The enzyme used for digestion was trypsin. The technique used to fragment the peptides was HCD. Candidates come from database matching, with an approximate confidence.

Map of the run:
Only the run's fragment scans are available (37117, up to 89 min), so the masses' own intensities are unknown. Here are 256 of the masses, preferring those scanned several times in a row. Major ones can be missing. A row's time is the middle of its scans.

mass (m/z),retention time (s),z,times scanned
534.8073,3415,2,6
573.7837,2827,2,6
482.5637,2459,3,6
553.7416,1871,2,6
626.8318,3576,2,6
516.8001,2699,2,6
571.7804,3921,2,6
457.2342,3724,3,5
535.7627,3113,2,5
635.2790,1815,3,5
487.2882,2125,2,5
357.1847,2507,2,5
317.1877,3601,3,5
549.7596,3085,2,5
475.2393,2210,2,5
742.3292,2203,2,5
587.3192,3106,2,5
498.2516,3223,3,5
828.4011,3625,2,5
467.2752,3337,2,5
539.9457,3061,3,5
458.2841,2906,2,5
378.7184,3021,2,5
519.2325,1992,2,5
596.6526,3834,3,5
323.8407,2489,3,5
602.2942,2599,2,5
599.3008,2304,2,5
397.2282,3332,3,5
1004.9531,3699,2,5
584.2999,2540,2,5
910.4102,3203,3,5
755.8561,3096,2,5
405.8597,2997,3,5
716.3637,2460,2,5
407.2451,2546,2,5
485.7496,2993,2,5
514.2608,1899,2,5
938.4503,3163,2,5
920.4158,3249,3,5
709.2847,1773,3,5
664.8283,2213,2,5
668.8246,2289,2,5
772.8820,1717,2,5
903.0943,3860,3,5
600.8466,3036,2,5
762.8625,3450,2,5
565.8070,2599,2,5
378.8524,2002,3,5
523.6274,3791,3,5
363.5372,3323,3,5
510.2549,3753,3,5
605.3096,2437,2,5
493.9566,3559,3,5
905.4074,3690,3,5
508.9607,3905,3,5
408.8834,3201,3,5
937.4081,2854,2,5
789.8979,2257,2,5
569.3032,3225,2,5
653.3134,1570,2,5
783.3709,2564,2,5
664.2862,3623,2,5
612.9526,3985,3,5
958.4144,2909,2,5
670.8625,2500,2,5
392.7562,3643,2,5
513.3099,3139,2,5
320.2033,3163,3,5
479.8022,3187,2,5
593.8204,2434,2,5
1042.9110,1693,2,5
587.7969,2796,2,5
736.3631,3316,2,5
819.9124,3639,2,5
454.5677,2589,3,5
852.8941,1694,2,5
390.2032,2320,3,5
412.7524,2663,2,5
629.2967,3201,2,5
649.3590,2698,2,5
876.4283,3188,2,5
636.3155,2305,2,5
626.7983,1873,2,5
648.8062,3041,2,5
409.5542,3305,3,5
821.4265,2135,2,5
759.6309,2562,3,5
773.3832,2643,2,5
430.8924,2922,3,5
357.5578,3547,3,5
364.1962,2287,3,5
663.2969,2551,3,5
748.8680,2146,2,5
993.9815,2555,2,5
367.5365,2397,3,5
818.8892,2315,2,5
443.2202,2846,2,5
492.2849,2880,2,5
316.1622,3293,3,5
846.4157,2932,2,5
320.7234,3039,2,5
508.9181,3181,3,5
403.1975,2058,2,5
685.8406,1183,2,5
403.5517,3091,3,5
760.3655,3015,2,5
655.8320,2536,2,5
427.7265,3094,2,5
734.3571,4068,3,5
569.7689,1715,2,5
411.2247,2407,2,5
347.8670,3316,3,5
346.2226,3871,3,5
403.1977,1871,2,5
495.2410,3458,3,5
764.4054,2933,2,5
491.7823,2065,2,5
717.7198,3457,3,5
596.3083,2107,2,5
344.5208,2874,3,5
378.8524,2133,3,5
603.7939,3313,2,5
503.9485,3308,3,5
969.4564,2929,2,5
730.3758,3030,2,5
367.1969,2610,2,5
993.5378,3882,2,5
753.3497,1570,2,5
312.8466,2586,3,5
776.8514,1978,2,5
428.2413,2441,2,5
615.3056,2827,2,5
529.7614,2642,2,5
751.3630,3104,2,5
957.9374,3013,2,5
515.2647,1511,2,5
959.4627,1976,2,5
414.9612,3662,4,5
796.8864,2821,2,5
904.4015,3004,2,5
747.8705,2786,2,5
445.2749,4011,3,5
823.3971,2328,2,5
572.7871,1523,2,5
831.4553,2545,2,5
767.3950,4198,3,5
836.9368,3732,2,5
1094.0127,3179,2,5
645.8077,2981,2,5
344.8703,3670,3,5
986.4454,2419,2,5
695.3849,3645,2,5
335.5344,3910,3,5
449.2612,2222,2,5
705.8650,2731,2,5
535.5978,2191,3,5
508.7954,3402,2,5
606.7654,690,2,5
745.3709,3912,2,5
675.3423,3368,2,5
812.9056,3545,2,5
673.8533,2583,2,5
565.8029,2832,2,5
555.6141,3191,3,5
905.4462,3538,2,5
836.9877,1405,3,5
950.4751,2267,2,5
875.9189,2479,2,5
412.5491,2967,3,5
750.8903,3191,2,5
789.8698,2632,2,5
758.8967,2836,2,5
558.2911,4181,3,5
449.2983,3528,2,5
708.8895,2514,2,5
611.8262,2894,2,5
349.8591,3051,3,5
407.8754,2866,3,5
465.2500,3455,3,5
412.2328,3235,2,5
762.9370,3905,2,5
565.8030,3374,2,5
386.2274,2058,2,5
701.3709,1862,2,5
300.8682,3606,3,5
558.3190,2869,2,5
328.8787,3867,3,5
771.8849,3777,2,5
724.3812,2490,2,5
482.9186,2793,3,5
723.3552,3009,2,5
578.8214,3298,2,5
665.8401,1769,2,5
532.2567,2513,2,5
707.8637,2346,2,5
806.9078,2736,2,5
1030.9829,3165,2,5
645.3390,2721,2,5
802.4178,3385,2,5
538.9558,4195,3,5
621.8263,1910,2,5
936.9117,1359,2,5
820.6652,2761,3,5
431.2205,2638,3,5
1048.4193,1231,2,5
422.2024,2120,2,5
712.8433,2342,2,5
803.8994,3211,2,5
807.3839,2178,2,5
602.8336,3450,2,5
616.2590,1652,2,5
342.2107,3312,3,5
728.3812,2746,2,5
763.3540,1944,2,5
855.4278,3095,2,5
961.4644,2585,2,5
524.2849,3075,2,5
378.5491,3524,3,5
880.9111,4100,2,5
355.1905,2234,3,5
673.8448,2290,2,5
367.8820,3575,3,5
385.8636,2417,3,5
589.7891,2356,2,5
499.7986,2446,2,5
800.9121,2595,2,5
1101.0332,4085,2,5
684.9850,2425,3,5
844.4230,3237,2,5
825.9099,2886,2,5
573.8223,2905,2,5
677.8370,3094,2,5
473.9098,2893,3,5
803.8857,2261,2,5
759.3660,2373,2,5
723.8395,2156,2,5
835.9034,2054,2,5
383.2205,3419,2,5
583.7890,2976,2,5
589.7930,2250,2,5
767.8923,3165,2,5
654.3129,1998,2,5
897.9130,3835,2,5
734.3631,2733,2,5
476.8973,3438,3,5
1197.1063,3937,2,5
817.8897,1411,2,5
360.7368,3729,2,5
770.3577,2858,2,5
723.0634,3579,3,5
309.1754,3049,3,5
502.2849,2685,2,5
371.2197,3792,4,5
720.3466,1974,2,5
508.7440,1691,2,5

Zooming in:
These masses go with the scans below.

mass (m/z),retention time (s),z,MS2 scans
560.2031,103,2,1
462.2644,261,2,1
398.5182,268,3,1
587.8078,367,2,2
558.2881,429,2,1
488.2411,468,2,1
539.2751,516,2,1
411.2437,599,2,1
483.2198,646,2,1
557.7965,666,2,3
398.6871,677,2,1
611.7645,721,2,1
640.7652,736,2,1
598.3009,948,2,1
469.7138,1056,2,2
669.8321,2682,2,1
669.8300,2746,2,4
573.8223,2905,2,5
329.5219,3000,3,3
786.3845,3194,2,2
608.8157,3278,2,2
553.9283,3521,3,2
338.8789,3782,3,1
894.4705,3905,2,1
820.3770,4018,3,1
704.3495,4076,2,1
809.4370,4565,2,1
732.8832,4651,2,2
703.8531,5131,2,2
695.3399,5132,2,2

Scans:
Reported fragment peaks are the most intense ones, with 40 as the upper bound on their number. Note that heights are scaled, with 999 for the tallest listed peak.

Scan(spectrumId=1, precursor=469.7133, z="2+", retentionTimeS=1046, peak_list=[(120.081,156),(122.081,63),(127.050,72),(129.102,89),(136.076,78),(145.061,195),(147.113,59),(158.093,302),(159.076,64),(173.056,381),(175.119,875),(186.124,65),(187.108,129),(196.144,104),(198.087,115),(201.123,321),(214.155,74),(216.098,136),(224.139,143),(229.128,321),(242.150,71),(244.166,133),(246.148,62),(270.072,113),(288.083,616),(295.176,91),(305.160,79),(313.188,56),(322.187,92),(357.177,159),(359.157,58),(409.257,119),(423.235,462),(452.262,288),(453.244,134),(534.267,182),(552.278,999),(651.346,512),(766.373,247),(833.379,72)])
Best candidate: DGDVETFR
How sure: near certain
Competing matches: none
Peak identities: 120.08: immonium F, 145.06: a2, 158.09: y1-17, 173.06: b2, 175.12: y1, 270.07: b3-18, 288.08: b3, 305.16: y2-17, 322.19: y2, 423.24: y3, 534.27: y4-18, 552.28: y4, 651.35: y5, 766.37: y6

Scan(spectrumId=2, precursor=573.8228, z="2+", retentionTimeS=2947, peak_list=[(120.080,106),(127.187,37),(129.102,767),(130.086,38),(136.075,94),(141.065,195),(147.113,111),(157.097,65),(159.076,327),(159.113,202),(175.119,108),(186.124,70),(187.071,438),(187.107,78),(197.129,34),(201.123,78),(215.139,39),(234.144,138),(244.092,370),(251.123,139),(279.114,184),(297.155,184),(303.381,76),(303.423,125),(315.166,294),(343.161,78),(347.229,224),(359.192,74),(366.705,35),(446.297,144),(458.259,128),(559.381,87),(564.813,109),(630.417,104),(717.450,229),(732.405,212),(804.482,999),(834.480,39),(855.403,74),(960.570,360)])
Best candidate: GEGVSSAIVLSK
How sure: near certain
Competing matches: none
Peak identities: 129.10: y1-18, 130.09: y1-17, 147.11: y1, 157.10: internal GV, 159.08: a2, 159.11: internal VS-28, 187.07: b2, 187.11: internal VS, 201.12: internal LS, 234.14: y2, 244.09: b3, 315.17: a4, 343.16: b4, 347.23: y3, 359.19: internal SSAI, 446.30: y4, 559.38: y5, 564.81: prec-18^2+, 630.42: y6, 717.45: y7, 804.48: y8, 960.57: y10

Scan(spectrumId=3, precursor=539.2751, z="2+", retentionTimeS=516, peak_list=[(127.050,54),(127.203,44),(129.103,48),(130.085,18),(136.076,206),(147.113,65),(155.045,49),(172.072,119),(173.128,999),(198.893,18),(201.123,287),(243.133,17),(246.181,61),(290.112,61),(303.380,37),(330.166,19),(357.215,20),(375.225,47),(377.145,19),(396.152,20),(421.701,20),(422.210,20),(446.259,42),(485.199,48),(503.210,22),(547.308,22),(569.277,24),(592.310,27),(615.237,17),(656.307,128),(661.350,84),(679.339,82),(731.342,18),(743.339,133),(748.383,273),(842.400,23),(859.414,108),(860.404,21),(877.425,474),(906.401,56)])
Best candidate: SLESNTAEVK
How sure: near certain
Competing matches: none
Peak identities: 129.10: y1-18, 130.09: y1-17, 147.11: y1, 173.13: a2, 201.12: b2, 243.13: internal LE, 246.18: y2, 330.17: b3, 357.22: y3-18, 375.23: y3, 446.26: y4, 547.31: y5, 661.35: y6, 748.38: y7, 859.41: y8-18, 860.40: y8-17, 877.43: y8
Probable co-eluting peptide: GNYSSFM(+15.99)QK [z=2] - 172.07: b2, 569.28: y4, 656.31: y5, 743.34: y6, 906.40: y7

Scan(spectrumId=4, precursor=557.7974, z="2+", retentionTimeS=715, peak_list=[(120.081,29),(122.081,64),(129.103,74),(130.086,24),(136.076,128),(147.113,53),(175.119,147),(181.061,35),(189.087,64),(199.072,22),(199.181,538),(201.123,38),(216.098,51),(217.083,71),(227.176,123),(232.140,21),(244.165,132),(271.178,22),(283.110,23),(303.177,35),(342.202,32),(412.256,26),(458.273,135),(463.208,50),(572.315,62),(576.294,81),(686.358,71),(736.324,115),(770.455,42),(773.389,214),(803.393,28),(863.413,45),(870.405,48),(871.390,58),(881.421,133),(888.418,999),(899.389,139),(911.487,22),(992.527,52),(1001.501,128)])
Best candidate: IIDSNNPSVR
How sure: near certain
Competing matches: none
Peak identities: 175.12: y1, 199.18: a2, 227.18: b2, 342.20: b3, 458.27: y4, 572.32: y5, 686.36: y6, 773.39: y7, 870.41: y8-18, 871.39: y8-17, 888.42: y8, 1001.50: y9

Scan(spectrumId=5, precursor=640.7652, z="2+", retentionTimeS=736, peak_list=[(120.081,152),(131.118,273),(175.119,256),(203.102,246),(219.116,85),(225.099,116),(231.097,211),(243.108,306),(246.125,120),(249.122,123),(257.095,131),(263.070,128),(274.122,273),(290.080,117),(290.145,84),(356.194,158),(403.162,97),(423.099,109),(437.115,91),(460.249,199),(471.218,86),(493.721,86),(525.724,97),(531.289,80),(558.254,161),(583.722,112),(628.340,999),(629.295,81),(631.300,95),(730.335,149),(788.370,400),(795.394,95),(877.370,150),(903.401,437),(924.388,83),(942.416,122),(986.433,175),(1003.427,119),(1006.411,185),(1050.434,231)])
Best candidate: TEM(+15.99)DC(+57.02)PAGLDR
How sure: near certain
Competing matches: none
Peak identities: 175.12: y1, 203.10: a2, 231.10: b2, 263.07: internal M(+15.99)D, 290.15: y2, 423.10: internal M(+15.99)DC(+57.02), 460.25: y4, 493.72: y9-64^2+, 525.72: y9^2+, 531.29: y5, 628.34: y6, 788.37: y7, 903.40: y8, 986.43: y9-64, 1050.43: y9

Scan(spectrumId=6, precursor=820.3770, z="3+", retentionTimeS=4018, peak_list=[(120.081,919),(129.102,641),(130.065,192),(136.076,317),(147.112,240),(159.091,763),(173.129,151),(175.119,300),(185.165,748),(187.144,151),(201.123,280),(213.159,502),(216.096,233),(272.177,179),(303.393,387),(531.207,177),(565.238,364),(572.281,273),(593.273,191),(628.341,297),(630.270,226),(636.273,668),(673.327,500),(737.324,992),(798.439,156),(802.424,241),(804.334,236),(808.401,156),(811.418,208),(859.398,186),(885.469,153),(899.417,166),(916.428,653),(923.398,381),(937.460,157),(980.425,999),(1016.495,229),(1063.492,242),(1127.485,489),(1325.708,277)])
Best candidate: LVSSPC(+57.02)C(+57.02)IVTSQFGWTANM(+15.99)ER
How sure: near certain
Competing matches: none
Peak identities: 120.08: immonium F, 159.09: immonium W, 173.13: internal VT-28, 175.12: y1, 185.17: a2, 201.12: internal VT, 213.16: b2, 216.10: internal SQ, 531.21: internal PC(+57.02)C(+57.02)I, 565.24: y4, 630.27: internal PC(+57.02)C(+57.02)IV, 636.27: y5, 673.33: y6-64, 737.32: y6, 804.33: b7, 859.40: y7-64, 899.42: b8-18, 916.43: y8-64, 923.40: y7, 980.43: y8, 1016.50: b9, 1063.49: y9-64, 1127.49: y9

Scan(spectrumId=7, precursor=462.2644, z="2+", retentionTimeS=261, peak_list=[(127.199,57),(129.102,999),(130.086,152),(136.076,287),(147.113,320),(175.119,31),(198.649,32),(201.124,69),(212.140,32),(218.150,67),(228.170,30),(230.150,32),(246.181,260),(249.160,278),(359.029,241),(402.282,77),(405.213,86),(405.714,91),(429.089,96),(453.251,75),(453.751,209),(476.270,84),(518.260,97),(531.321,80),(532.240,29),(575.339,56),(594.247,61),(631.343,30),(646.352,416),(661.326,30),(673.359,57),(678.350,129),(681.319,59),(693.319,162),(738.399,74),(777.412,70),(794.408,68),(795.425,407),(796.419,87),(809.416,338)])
Best candidate: KGYVTEVK
How sure: near certain
Competing matches: none
Peak identities: 129.10: y1-18, 130.09: y1-17, 136.08: immonium Y, 147.11: y1, 228.17: y2-18, 246.18: y2, 453.75: prec-17^2+, 476.27: y4, 575.34: y5, 661.33: b6-17, 678.35: b6, 738.40: y6, 777.41: b7, 795.43: y7

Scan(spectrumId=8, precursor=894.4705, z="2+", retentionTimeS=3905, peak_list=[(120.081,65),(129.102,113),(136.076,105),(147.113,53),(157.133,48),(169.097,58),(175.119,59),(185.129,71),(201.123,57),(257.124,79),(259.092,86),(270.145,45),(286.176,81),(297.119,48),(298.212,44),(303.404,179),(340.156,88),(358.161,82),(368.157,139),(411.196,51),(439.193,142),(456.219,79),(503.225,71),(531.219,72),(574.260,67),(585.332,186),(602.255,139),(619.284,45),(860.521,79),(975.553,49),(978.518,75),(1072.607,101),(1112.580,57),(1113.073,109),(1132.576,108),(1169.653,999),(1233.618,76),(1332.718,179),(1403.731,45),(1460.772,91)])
Best candidate: AANAGAYPPDLSLITSAR
How sure: near certain
Competing matches: none
Peak identities: 136.08: immonium Y, 175.12: y1, 201.12: internal LS, 257.12: b3, 368.16: b5-17, 439.19: b6-17, 456.22: b6, 585.33: y11^2+, 602.26: b7-17, 619.28: b7, 860.52: y8, 975.55: y9, 1072.61: y10, 1169.65: y11, 1332.72: y12, 1460.77: y14

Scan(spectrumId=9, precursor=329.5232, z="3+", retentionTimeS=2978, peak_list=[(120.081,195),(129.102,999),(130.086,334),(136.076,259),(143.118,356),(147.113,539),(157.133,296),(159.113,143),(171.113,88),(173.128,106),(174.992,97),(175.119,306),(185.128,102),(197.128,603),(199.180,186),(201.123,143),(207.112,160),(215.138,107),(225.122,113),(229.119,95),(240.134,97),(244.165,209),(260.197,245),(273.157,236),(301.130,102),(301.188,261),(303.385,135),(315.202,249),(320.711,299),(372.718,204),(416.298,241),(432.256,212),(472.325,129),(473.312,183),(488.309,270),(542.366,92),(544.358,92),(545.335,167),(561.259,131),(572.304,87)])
Best candidate: ELDSGKLPK
How sure: near certain
Competing matches: none
Peak identities: 129.10: y1-18, 130.09: y1-17, 147.11: y1, 215.14: a2, 225.12: b2-18, 244.17: y2, 273.16: internal SGK, 315.20: y6^2+, 372.72: y7^2+, 542.37: y5

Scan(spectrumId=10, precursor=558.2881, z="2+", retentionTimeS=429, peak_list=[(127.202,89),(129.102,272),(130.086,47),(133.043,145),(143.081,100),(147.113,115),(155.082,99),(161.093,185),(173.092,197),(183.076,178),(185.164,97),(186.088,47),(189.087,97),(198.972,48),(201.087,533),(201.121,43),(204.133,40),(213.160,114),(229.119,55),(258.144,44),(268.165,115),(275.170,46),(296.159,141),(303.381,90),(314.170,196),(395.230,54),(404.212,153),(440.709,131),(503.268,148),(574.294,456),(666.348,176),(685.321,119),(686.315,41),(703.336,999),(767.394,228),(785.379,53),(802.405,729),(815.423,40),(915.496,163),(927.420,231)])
Best candidate: EAIVEANNQK
How sure: near certain
Competing matches: none
Peak identities: 129.10: y1-18, 130.09: y1-17, 147.11: y1, 173.09: a2, 183.08: b2-18, 185.16: internal IV-28, 186.09: internal AN, 201.09: b2, 201.12: internal VE-28, 213.16: internal IV, 229.12: internal VE, 258.14: y2-17, 275.17: y2, 296.16: b3-18, 314.17: b3, 395.23: b4-18, 574.29: y5, 685.32: y6-18, 686.32: y6-17, 703.34: y6, 785.38: y7-17, 802.41: y7, 915.50: y8

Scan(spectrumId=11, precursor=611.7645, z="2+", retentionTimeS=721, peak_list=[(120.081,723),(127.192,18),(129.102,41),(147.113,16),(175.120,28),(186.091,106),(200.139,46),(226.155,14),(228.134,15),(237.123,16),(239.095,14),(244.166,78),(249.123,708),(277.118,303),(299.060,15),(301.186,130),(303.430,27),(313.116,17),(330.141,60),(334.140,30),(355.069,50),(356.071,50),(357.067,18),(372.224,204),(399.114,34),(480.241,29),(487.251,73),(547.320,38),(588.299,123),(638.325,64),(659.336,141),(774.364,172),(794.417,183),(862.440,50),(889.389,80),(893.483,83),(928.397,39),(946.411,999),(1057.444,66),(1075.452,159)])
Best candidate: FEGDDATDAGPK
How sure: near certain
Competing matches: none
Peak identities: 120.08: immonium F, 129.10: y1-18, 147.11: y1, 226.16: y2-18, 244.17: y2, 249.12: a2, 277.12: b2, 301.19: y3, 334.14: b3, 372.22: y4, 487.25: y5, 588.30: y6, 659.34: y7, 774.36: y8, 889.39: y9, 928.40: y10-18, 946.41: y10, 1057.44: y11-18, 1075.45: y11

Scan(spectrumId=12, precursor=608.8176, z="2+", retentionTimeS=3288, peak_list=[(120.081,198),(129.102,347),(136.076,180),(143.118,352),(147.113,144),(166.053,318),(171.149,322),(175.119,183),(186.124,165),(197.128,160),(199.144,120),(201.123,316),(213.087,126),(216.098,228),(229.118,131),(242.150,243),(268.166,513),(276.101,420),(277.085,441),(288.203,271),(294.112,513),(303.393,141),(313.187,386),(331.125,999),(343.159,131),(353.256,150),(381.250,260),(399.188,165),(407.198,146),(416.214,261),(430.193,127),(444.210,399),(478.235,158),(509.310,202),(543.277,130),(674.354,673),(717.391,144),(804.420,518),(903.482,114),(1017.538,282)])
Best candidate: TNDLVPVAIQM(+15.99)
How sure: near certain
Competing matches: none
Peak identities: 166.05: y1, 216.10: b2, 268.17: internal PVA, 276.10: y2-18, 277.09: y2-17, 294.11: y2, 313.19: internal AIQ, 331.13: b3, 343.16: internal NDL, 381.25: internal PVAI, 407.20: y3, 416.21: a4, 444.21: b4, 478.24: y4, 509.31: internal PVAIQ, 543.28: b5, 674.35: y6

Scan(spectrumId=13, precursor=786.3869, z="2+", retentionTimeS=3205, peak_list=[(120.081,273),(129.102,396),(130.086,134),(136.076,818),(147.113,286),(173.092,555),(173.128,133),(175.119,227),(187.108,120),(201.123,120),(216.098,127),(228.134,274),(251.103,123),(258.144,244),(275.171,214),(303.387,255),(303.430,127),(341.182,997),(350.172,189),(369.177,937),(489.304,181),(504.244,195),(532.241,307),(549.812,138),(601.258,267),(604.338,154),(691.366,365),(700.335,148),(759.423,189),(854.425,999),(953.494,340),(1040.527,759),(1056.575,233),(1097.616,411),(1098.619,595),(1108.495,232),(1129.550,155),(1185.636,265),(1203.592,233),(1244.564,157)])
Best candidate: (-17.03)-QSGLYSVYSDTIQK
How sure: near certain
Competing matches: none
Peak identities: 129.10: y1-18, 130.09: y1-17, 136.08: immonium Y, 147.11: y1, 187.11: internal SV, 251.10: internal YS, 258.14: y2-17, 275.17: y2, 341.18: a4, 350.17: internal YSV, 369.18: b4, 489.30: y4, 504.24: a5, 532.24: b5, 601.26: b6-18, 691.37: y6, 700.34: b7-18, 854.43: y7, 953.49: y8, 1040.53: y9, 1203.59: y10

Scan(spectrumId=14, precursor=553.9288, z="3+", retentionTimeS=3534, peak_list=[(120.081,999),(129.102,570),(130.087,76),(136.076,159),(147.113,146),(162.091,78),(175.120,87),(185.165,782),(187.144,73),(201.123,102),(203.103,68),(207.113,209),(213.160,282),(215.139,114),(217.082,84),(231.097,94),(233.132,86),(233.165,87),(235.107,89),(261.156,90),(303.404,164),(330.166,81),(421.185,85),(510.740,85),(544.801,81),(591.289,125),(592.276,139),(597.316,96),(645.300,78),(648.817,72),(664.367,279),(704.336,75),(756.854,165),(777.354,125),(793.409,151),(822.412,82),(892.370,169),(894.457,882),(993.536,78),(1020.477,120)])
Best candidate: FSELYKDGEGLC(+57.02)NK
How sure: near certain
Competing matches: none
Peak identities: 120.08: immonium F, 129.10: y1-18, 130.09: y1-17, 136.08: immonium Y, 147.11: y1, 207.11: a2, 235.11: b2, 261.16: y2, 330.17: internal SEL, 421.19: y3, 510.74: y9^2+, 591.29: y5, 592.28: y10^2+, 648.82: y11^2+, 704.34: y12-18^2+, 756.85: y13^2+, 777.35: y7, 892.37: y8, 1020.48: y9

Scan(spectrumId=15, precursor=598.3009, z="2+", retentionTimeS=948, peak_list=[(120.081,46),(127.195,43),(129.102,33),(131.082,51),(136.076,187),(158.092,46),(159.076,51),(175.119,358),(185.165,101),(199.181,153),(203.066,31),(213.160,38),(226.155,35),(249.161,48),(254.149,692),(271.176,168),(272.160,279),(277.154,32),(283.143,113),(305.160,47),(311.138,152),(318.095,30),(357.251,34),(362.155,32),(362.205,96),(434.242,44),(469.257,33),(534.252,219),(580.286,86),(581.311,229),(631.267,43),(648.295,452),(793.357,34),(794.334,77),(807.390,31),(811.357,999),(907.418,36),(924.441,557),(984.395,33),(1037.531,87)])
Best candidate: GTILYNGDNTK
How sure: near certain
Competing matches: none
Peak identities: 129.10: y1-18, 131.08: a2, 136.08: immonium Y, 159.08: b2, 249.16: internal LY-28, 254.15: b3-18, 272.16: b3, 277.15: internal LY, 362.21: y3, 534.25: y5, 631.27: y6-17, 648.30: y6, 794.33: y7-17, 811.36: y7, 907.42: y8-17, 924.44: y8, 1037.53: y9

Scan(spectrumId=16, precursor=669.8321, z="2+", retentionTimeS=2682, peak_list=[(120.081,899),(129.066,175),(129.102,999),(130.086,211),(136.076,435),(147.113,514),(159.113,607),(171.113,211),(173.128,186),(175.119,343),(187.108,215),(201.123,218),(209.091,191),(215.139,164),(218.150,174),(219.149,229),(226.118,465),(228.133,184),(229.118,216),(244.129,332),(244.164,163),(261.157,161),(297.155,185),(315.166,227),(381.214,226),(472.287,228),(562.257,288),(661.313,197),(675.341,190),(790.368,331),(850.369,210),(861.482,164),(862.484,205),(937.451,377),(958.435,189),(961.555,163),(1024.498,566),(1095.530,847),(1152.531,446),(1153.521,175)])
Best candidate: DKASEQLADYAK
How sure: near certain
Competing matches: none
Peak identities: 129.10: y1-18, 130.09: y1-17, 136.08: immonium Y, 147.11: y1, 201.12: y2-17, 218.15: y2, 226.12: b2-18, 244.13: b2, 297.16: b3-18, 315.17: b3, 381.21: y3, 661.31: prec-17^2+, 937.45: y8, 958.44: b9, 1024.50: y9, 1095.53: y10

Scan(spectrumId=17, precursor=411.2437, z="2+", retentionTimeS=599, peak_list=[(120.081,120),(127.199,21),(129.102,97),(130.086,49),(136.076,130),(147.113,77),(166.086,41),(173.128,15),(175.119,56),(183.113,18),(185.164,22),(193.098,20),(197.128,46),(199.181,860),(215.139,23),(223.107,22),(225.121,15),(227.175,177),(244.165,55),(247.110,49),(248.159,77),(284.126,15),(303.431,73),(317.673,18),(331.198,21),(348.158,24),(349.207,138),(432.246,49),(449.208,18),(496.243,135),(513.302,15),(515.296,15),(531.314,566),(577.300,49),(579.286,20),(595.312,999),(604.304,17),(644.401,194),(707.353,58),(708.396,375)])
Best candidate: IIVM(+15.99)TTK
How sure: near certain
Competing matches: none
Peak identities: 129.10: y1-18, 130.09: y1-17, 147.11: y1, 199.18: a2, 227.18: b2, 247.11: internal VM(+15.99), 248.16: y2, 331.20: y3-18, 348.16: internal VM(+15.99)T, 349.21: y3, 432.25: y4-64, 449.21: internal VM(+15.99)TT, 496.24: y4, 531.31: y5-64, 577.30: y5-18, 595.31: y5, 644.40: y6-64, 708.40: y6

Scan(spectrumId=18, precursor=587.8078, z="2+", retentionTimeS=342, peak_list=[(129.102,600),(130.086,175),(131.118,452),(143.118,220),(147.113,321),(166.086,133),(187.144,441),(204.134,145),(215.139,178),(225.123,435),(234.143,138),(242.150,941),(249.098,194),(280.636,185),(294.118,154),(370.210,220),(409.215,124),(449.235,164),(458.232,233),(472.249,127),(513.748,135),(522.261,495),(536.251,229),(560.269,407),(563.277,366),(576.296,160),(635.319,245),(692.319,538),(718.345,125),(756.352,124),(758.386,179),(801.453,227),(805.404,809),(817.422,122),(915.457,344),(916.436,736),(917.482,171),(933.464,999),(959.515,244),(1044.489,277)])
Best candidate: IQQLENSQSK
How sure: near certain
Competing matches: none
Peak identities: 129.10: y1-18, 130.09: y1-17, 147.11: y1, 225.12: b2-17, 234.14: y2, 242.15: b2, 370.21: b3, 449.24: y4, 458.23: y8-18^2+, 522.26: y9-18^2+, 563.28: y5, 692.32: y6, 805.40: y7, 915.46: y8-18, 916.44: y8-17, 933.46: y8, 1044.49: y9-17

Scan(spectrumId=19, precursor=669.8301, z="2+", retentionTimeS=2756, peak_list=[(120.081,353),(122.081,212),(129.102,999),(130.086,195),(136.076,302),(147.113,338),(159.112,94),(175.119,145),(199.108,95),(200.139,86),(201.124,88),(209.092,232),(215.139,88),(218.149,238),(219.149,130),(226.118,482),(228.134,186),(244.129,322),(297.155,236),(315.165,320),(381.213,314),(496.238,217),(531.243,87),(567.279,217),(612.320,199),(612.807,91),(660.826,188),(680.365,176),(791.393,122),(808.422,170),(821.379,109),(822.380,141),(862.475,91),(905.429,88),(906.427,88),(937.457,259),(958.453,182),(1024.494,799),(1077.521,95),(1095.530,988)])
Same precursor as scan 16. Shared peaks include that scan's b3, b9, y1, y2, y3, y8, y9 and y10.
Best candidate: DKASEQLADYAK
How sure: near certain
Competing matches: none
Peak identities: 129.10: y1-18, 130.09: y1-17, 136.08: immonium Y, 147.11: y1, 200.14: y2-18, 201.12: y2-17, 218.15: y2, 226.12: b2-18, 244.13: b2, 297.16: b3-18, 315.17: b3, 381.21: y3, 496.24: y4, 531.24: b5, 567.28: y5, 612.32: y11^2+, 660.83: prec-18^2+, 680.37: y6, 791.39: y7-17, 808.42: y7, 937.46: y8, 958.45: b9, 1024.49: y9, 1077.52: y10-18, 1095.53: y10

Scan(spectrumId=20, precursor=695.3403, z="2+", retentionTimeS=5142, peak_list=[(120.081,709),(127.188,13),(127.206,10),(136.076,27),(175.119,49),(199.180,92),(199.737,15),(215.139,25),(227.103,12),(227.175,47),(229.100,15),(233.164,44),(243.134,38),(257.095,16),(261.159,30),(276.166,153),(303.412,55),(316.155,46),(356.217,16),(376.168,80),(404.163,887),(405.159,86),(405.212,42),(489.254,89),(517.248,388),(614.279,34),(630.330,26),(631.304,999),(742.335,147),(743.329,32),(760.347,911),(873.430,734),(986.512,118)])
Best candidate: C(+39.99)LFLIEPEETR
How sure: likely
Competing matches: none
Peak identities: 120.08: immonium F, 175.12: y1, 199.18: internal LI-28, 215.14: internal IE-28, 227.10: internal EP, 227.18: internal LI, 229.10: a2, 233.16: internal LF-28, 243.13: internal IE, 257.10: b2, 261.16: internal LF, 276.17: y2, 316.16: y5^2+, 356.22: internal LIE, 376.17: a3, 404.16: b3, 405.21: y3, 489.25: a4, 517.25: b4, 614.28: y5-17, 630.33: b5, 631.30: y5, 742.34: y6-18, 760.35: y6, 873.43: y7, 986.51: y8

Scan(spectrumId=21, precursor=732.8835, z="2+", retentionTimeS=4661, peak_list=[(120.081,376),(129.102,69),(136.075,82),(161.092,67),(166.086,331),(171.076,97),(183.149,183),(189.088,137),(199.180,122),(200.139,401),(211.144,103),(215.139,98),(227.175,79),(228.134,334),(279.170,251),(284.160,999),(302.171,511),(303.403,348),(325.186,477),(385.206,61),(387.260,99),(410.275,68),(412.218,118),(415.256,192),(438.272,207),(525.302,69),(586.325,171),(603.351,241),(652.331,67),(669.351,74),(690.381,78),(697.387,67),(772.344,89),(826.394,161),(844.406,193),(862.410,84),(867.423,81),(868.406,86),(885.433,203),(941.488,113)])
Best candidate: STLITDGSSPINLF
How sure: near certain
Competing matches: none
Peak identities: 120.08: immonium F, 161.09: a2, 166.09: y1, 171.08: b2-18, 183.15: internal PI-28, 189.09: b2, 199.18: internal LI-28, 200.14: internal IN-28, 211.14: internal PI, 215.14: internal TL, 227.18: internal LI, 228.13: internal IN, 279.17: y2, 284.16: b3-18, 302.17: b3, 325.19: internal PIN, 385.21: internal SSPI, 387.26: a4, 412.22: internal SPIN, 415.26: b4, 438.27: internal PINL, 586.33: y5-17, 603.35: y5, 690.38: y6, 844.41: b9-18, 862.41: b9

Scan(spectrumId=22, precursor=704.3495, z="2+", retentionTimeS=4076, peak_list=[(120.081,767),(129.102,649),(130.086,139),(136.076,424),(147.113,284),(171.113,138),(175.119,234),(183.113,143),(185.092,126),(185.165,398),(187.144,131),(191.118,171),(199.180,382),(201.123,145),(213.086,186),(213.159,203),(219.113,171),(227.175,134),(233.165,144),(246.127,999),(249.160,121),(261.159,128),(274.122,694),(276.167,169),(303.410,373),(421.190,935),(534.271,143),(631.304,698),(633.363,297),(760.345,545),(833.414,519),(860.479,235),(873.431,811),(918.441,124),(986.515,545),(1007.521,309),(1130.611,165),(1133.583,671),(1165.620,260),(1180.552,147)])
Best candidate: C(+57.02)LFLIEPEETR isolated at M+1
How sure: very likely
Competing matches: none
Peak identities: 120.08: immonium F, 175.12: y1, 199.18: internal LI-28, 227.18: internal LI, 233.17: internal LF-28, 246.13: a2, 261.16: internal LF, 274.12: b2, 276.17: y2, 421.19: b3, 534.27: b4, 631.30: y5, 760.35: y6, 873.43: y7, 986.52: y8, 1133.58: y9

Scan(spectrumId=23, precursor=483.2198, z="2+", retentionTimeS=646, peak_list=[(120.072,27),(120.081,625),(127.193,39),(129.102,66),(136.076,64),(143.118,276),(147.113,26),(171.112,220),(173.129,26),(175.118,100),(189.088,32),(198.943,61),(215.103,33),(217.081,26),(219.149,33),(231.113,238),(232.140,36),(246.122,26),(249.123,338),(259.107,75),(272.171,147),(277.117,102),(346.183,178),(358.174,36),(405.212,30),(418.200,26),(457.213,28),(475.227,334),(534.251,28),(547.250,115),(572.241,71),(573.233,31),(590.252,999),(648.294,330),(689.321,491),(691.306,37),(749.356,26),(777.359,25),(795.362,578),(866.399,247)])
Best candidate: EFVDENGR
How sure: near certain
Competing matches: none
Peak identities: 120.08: immonium F, 175.12: y1, 215.10: internal VD, 232.14: y2, 249.12: a2, 259.11: b2-18, 277.12: b2, 346.18: y3, 358.17: b3-18, 457.21: y4-18, 475.23: y4, 572.24: y5-18, 590.25: y5, 689.32: y6

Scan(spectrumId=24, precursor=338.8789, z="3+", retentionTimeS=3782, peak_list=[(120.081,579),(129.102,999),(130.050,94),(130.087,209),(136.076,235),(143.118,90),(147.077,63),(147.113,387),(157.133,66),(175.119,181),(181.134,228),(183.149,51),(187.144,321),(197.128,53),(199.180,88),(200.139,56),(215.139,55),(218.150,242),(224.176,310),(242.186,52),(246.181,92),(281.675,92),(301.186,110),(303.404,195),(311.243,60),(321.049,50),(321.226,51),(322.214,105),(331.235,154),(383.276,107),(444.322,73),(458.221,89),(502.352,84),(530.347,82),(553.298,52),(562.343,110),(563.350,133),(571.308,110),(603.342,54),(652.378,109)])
Best candidate: unidentified

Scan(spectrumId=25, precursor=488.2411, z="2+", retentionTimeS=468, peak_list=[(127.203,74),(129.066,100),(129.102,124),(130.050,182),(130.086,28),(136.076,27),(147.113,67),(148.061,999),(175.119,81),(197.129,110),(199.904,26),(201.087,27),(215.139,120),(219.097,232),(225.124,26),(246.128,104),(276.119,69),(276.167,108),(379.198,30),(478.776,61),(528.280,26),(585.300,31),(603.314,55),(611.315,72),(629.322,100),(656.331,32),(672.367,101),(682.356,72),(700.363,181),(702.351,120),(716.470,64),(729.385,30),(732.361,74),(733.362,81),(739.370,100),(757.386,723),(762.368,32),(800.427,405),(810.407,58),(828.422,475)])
Best candidate: ERELTAGAE
How sure: near certain
Competing matches: none
Peak identities: 129.07: internal AG, 130.05: y1-18, 148.06: y1, 197.13: internal LT-18, 201.09: y2-18, 215.14: internal LT, 219.10: y2, 276.12: y3, 379.20: b7^2+, 528.28: b4, 611.32: b5-18, 629.32: b5, 672.37: a6, 682.36: b6-18, 700.36: b6, 729.39: a7, 739.37: b7-18, 757.39: b7, 800.43: a8, 810.41: b8-18, 828.42: b8

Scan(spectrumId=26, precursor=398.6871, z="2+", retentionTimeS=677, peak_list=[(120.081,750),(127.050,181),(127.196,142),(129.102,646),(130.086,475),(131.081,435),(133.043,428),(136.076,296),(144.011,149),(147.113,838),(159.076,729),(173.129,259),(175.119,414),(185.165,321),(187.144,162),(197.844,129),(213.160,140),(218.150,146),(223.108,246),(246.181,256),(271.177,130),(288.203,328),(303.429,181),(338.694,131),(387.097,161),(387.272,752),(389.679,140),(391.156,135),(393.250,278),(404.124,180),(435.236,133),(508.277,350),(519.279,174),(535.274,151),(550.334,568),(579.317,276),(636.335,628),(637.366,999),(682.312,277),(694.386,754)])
Best candidate: C(+57.02)GADFVK
How sure: near certain
Competing matches: none
Peak identities: 120.08: immonium F, 129.10: y1-18, 130.09: y1-17, 133.04: a1, 147.11: y1, 246.18: y2, 389.68: prec-18^2+, 393.25: y3, 404.12: b4, 508.28: y4, 579.32: y5, 636.34: y6

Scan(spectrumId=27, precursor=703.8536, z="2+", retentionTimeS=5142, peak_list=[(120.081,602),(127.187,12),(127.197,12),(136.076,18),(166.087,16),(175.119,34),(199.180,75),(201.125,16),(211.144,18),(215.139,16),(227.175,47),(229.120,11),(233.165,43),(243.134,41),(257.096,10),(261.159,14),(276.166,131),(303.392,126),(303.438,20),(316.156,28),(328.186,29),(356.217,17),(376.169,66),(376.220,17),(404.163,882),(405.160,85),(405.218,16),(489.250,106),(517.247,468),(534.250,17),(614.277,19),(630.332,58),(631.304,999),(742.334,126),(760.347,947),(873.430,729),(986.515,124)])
Best candidate: C(+57.02)LFLIEPEETR
How sure: near certain
Competing matches: none
Peak identities: 120.08: immonium F, 175.12: y1, 199.18: internal LI-28, 215.14: internal IE-28, 227.18: internal LI, 233.17: internal LF-28, 243.13: internal IE, 261.16: internal LF, 276.17: y2, 316.16: y5^2+, 356.22: internal LIE, 534.25: y4, 614.28: y5-17, 631.30: y5, 742.33: y6-18, 760.35: y6, 873.43: y7, 986.52: y8

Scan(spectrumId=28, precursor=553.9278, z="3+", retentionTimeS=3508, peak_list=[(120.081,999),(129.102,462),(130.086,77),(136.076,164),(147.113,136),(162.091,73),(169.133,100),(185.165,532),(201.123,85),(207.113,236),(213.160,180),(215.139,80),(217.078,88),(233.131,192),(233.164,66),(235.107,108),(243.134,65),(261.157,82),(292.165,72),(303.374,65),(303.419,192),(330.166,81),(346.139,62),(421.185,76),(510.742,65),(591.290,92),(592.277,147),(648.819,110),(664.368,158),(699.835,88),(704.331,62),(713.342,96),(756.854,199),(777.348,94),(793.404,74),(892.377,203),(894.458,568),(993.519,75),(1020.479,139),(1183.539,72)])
Same precursor as scan 14 and at about the same time. The peaks in common include that scan's y5, y7, y8, y9, y9^2+, y10^2+, y11^2+ and y13^2+.
Best candidate: FSELYKDGEGLC(+57.02)NK
How sure: near certain
Competing matches: none
Peak identities: 120.08: immonium F, 129.10: y1-18, 130.09: y1-17, 136.08: immonium Y, 147.11: y1, 207.11: a2, 215.14: internal EL-28, 235.11: b2, 243.13: internal EL, 261.16: y2, 292.17: internal YK, 330.17: internal SEL, 346.14: b3-18, 421.19: y3, 510.74: y9^2+, 591.29: y5, 592.28: y10^2+, 648.82: y11^2+, 704.33: y12-18^2+, 713.34: y12^2+, 756.85: y13^2+, 777.35: y7, 892.38: y8, 1020.48: y9, 1183.54: y10

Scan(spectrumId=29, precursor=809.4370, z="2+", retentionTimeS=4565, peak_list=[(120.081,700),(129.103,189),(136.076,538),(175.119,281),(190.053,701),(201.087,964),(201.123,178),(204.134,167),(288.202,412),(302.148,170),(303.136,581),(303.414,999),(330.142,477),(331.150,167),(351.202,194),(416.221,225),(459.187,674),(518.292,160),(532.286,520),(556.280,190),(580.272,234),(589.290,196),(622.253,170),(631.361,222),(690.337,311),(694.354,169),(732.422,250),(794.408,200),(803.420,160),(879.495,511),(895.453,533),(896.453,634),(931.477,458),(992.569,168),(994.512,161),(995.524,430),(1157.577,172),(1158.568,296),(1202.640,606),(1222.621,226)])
Best candidate: (+42.01)-M(+15.99)LLGTIQITGEDLR
How sure: very likely
Competing matches: none
Peak identities: 175.12: y1, 190.05: b1, 288.20: y2, 303.14: b2, 416.22: b3, 556.28: b5-18, 589.29: y5, 690.34: y6, 803.42: y7, 931.48: y8, 1202.64: y11
Probable co-eluting peptide: FTM(+15.99)DDIFTLLTER [z=2] - 518.29: y4, 732.42: y6, 879.50: y7, 992.57: y8, 1222.62: y10

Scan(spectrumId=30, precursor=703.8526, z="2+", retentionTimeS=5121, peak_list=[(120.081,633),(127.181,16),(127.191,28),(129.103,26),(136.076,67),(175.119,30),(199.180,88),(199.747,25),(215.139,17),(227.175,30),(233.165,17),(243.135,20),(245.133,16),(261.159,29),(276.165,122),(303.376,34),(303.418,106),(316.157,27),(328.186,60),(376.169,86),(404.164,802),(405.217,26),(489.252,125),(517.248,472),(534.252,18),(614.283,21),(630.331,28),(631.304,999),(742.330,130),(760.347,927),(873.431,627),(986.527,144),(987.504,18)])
Same precursor as scan 27 and at about the same time. Recurring here: that scan's y1, y2, y4, y5, y5^2+, y6, y7 and y8.
Best candidate: C(+57.02)LFLIEPEETR
How sure: near certain
Competing matches: none
Peak identities: 120.08: immonium F, 175.12: y1, 199.18: internal LI-28, 215.14: internal IE-28, 227.18: internal LI, 233.17: internal LF-28, 243.14: internal IE, 261.16: internal LF, 276.17: y2, 316.16: y5^2+, 534.25: y4, 614.28: y5-17, 631.30: y5, 742.33: y6-18, 760.35: y6, 873.43: y7, 986.53: y8

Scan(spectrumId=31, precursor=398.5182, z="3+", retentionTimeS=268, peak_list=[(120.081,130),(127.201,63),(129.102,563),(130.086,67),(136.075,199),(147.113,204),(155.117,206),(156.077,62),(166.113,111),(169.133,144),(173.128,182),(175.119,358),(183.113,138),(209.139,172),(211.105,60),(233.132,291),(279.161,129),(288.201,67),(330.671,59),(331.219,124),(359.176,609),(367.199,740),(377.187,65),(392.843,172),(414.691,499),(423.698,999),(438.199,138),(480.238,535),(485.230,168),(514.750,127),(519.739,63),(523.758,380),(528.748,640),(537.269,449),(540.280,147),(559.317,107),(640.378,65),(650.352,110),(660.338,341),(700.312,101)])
Best candidate: M(+15.99)SIEC(+57.02)PERR
How sure: near certain
Competing matches: none
Peak identities: 166.11: y2^2+, 175.12: y1, 279.16: y4^2+, 331.22: y2, 359.18: y5^2+, 377.19: prec-64^3+, 392.84: prec-17^3+, 414.69: y6-18^2+, 423.70: y6^2+, 480.24: y7^2+, 514.75: y8-18^2+, 523.76: y8^2+, 700.31: y5-17

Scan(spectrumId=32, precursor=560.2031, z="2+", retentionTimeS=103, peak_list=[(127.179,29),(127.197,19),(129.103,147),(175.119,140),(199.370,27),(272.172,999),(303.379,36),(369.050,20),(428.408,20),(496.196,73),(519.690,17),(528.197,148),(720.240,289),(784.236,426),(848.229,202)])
Best candidate: unidentified

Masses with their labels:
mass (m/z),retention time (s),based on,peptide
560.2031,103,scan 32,not assigned
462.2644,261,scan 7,KGYVTEVK
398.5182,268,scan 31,M(+15.99)SIEC(+57.02)PERR
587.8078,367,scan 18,IQQLENSQSK
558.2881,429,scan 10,EAIVEANNQK
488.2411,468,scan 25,ERELTAGAE
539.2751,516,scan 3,SLESNTAEVK
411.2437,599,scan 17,IIVM(+15.99)TTK
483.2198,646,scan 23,EFVDENGR
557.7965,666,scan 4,IIDSNNPSVR
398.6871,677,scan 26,C(+57.02)GADFVK
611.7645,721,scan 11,FEGDDATDAGPK
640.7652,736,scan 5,TEM(+15.99)DC(+57.02)PAGLDR
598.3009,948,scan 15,GTILYNGDNTK
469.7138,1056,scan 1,DGDVETFR
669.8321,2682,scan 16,DKASEQLADYAK
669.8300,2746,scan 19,DKASEQLADYAK
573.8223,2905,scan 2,GEGVSSAIVLSK
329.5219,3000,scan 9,ELDSGKLPK
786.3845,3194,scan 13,(-17.03)-QSGLYSVYSDTIQK
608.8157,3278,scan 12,TNDLVPVAIQM(+15.99)
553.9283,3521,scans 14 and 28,FSELYKDGEGLC(+57.02)NK
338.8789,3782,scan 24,not assigned
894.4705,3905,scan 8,AANAGAYPPDLSLITSAR
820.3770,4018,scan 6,LVSSPC(+57.02)C(+57.02)IVTSQFGWTANM(+15.99)ER
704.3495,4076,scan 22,C(+57.02)LFLIEPEETR isolated at M+1
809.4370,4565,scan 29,(+42.01)-M(+15.99)LLGTIQITGEDLR
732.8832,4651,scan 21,STLITDGSSPINLF
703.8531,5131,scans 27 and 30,C(+57.02)LFLIEPEETR
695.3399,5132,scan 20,C(+39.99)LFLIEPEETR (uncertain)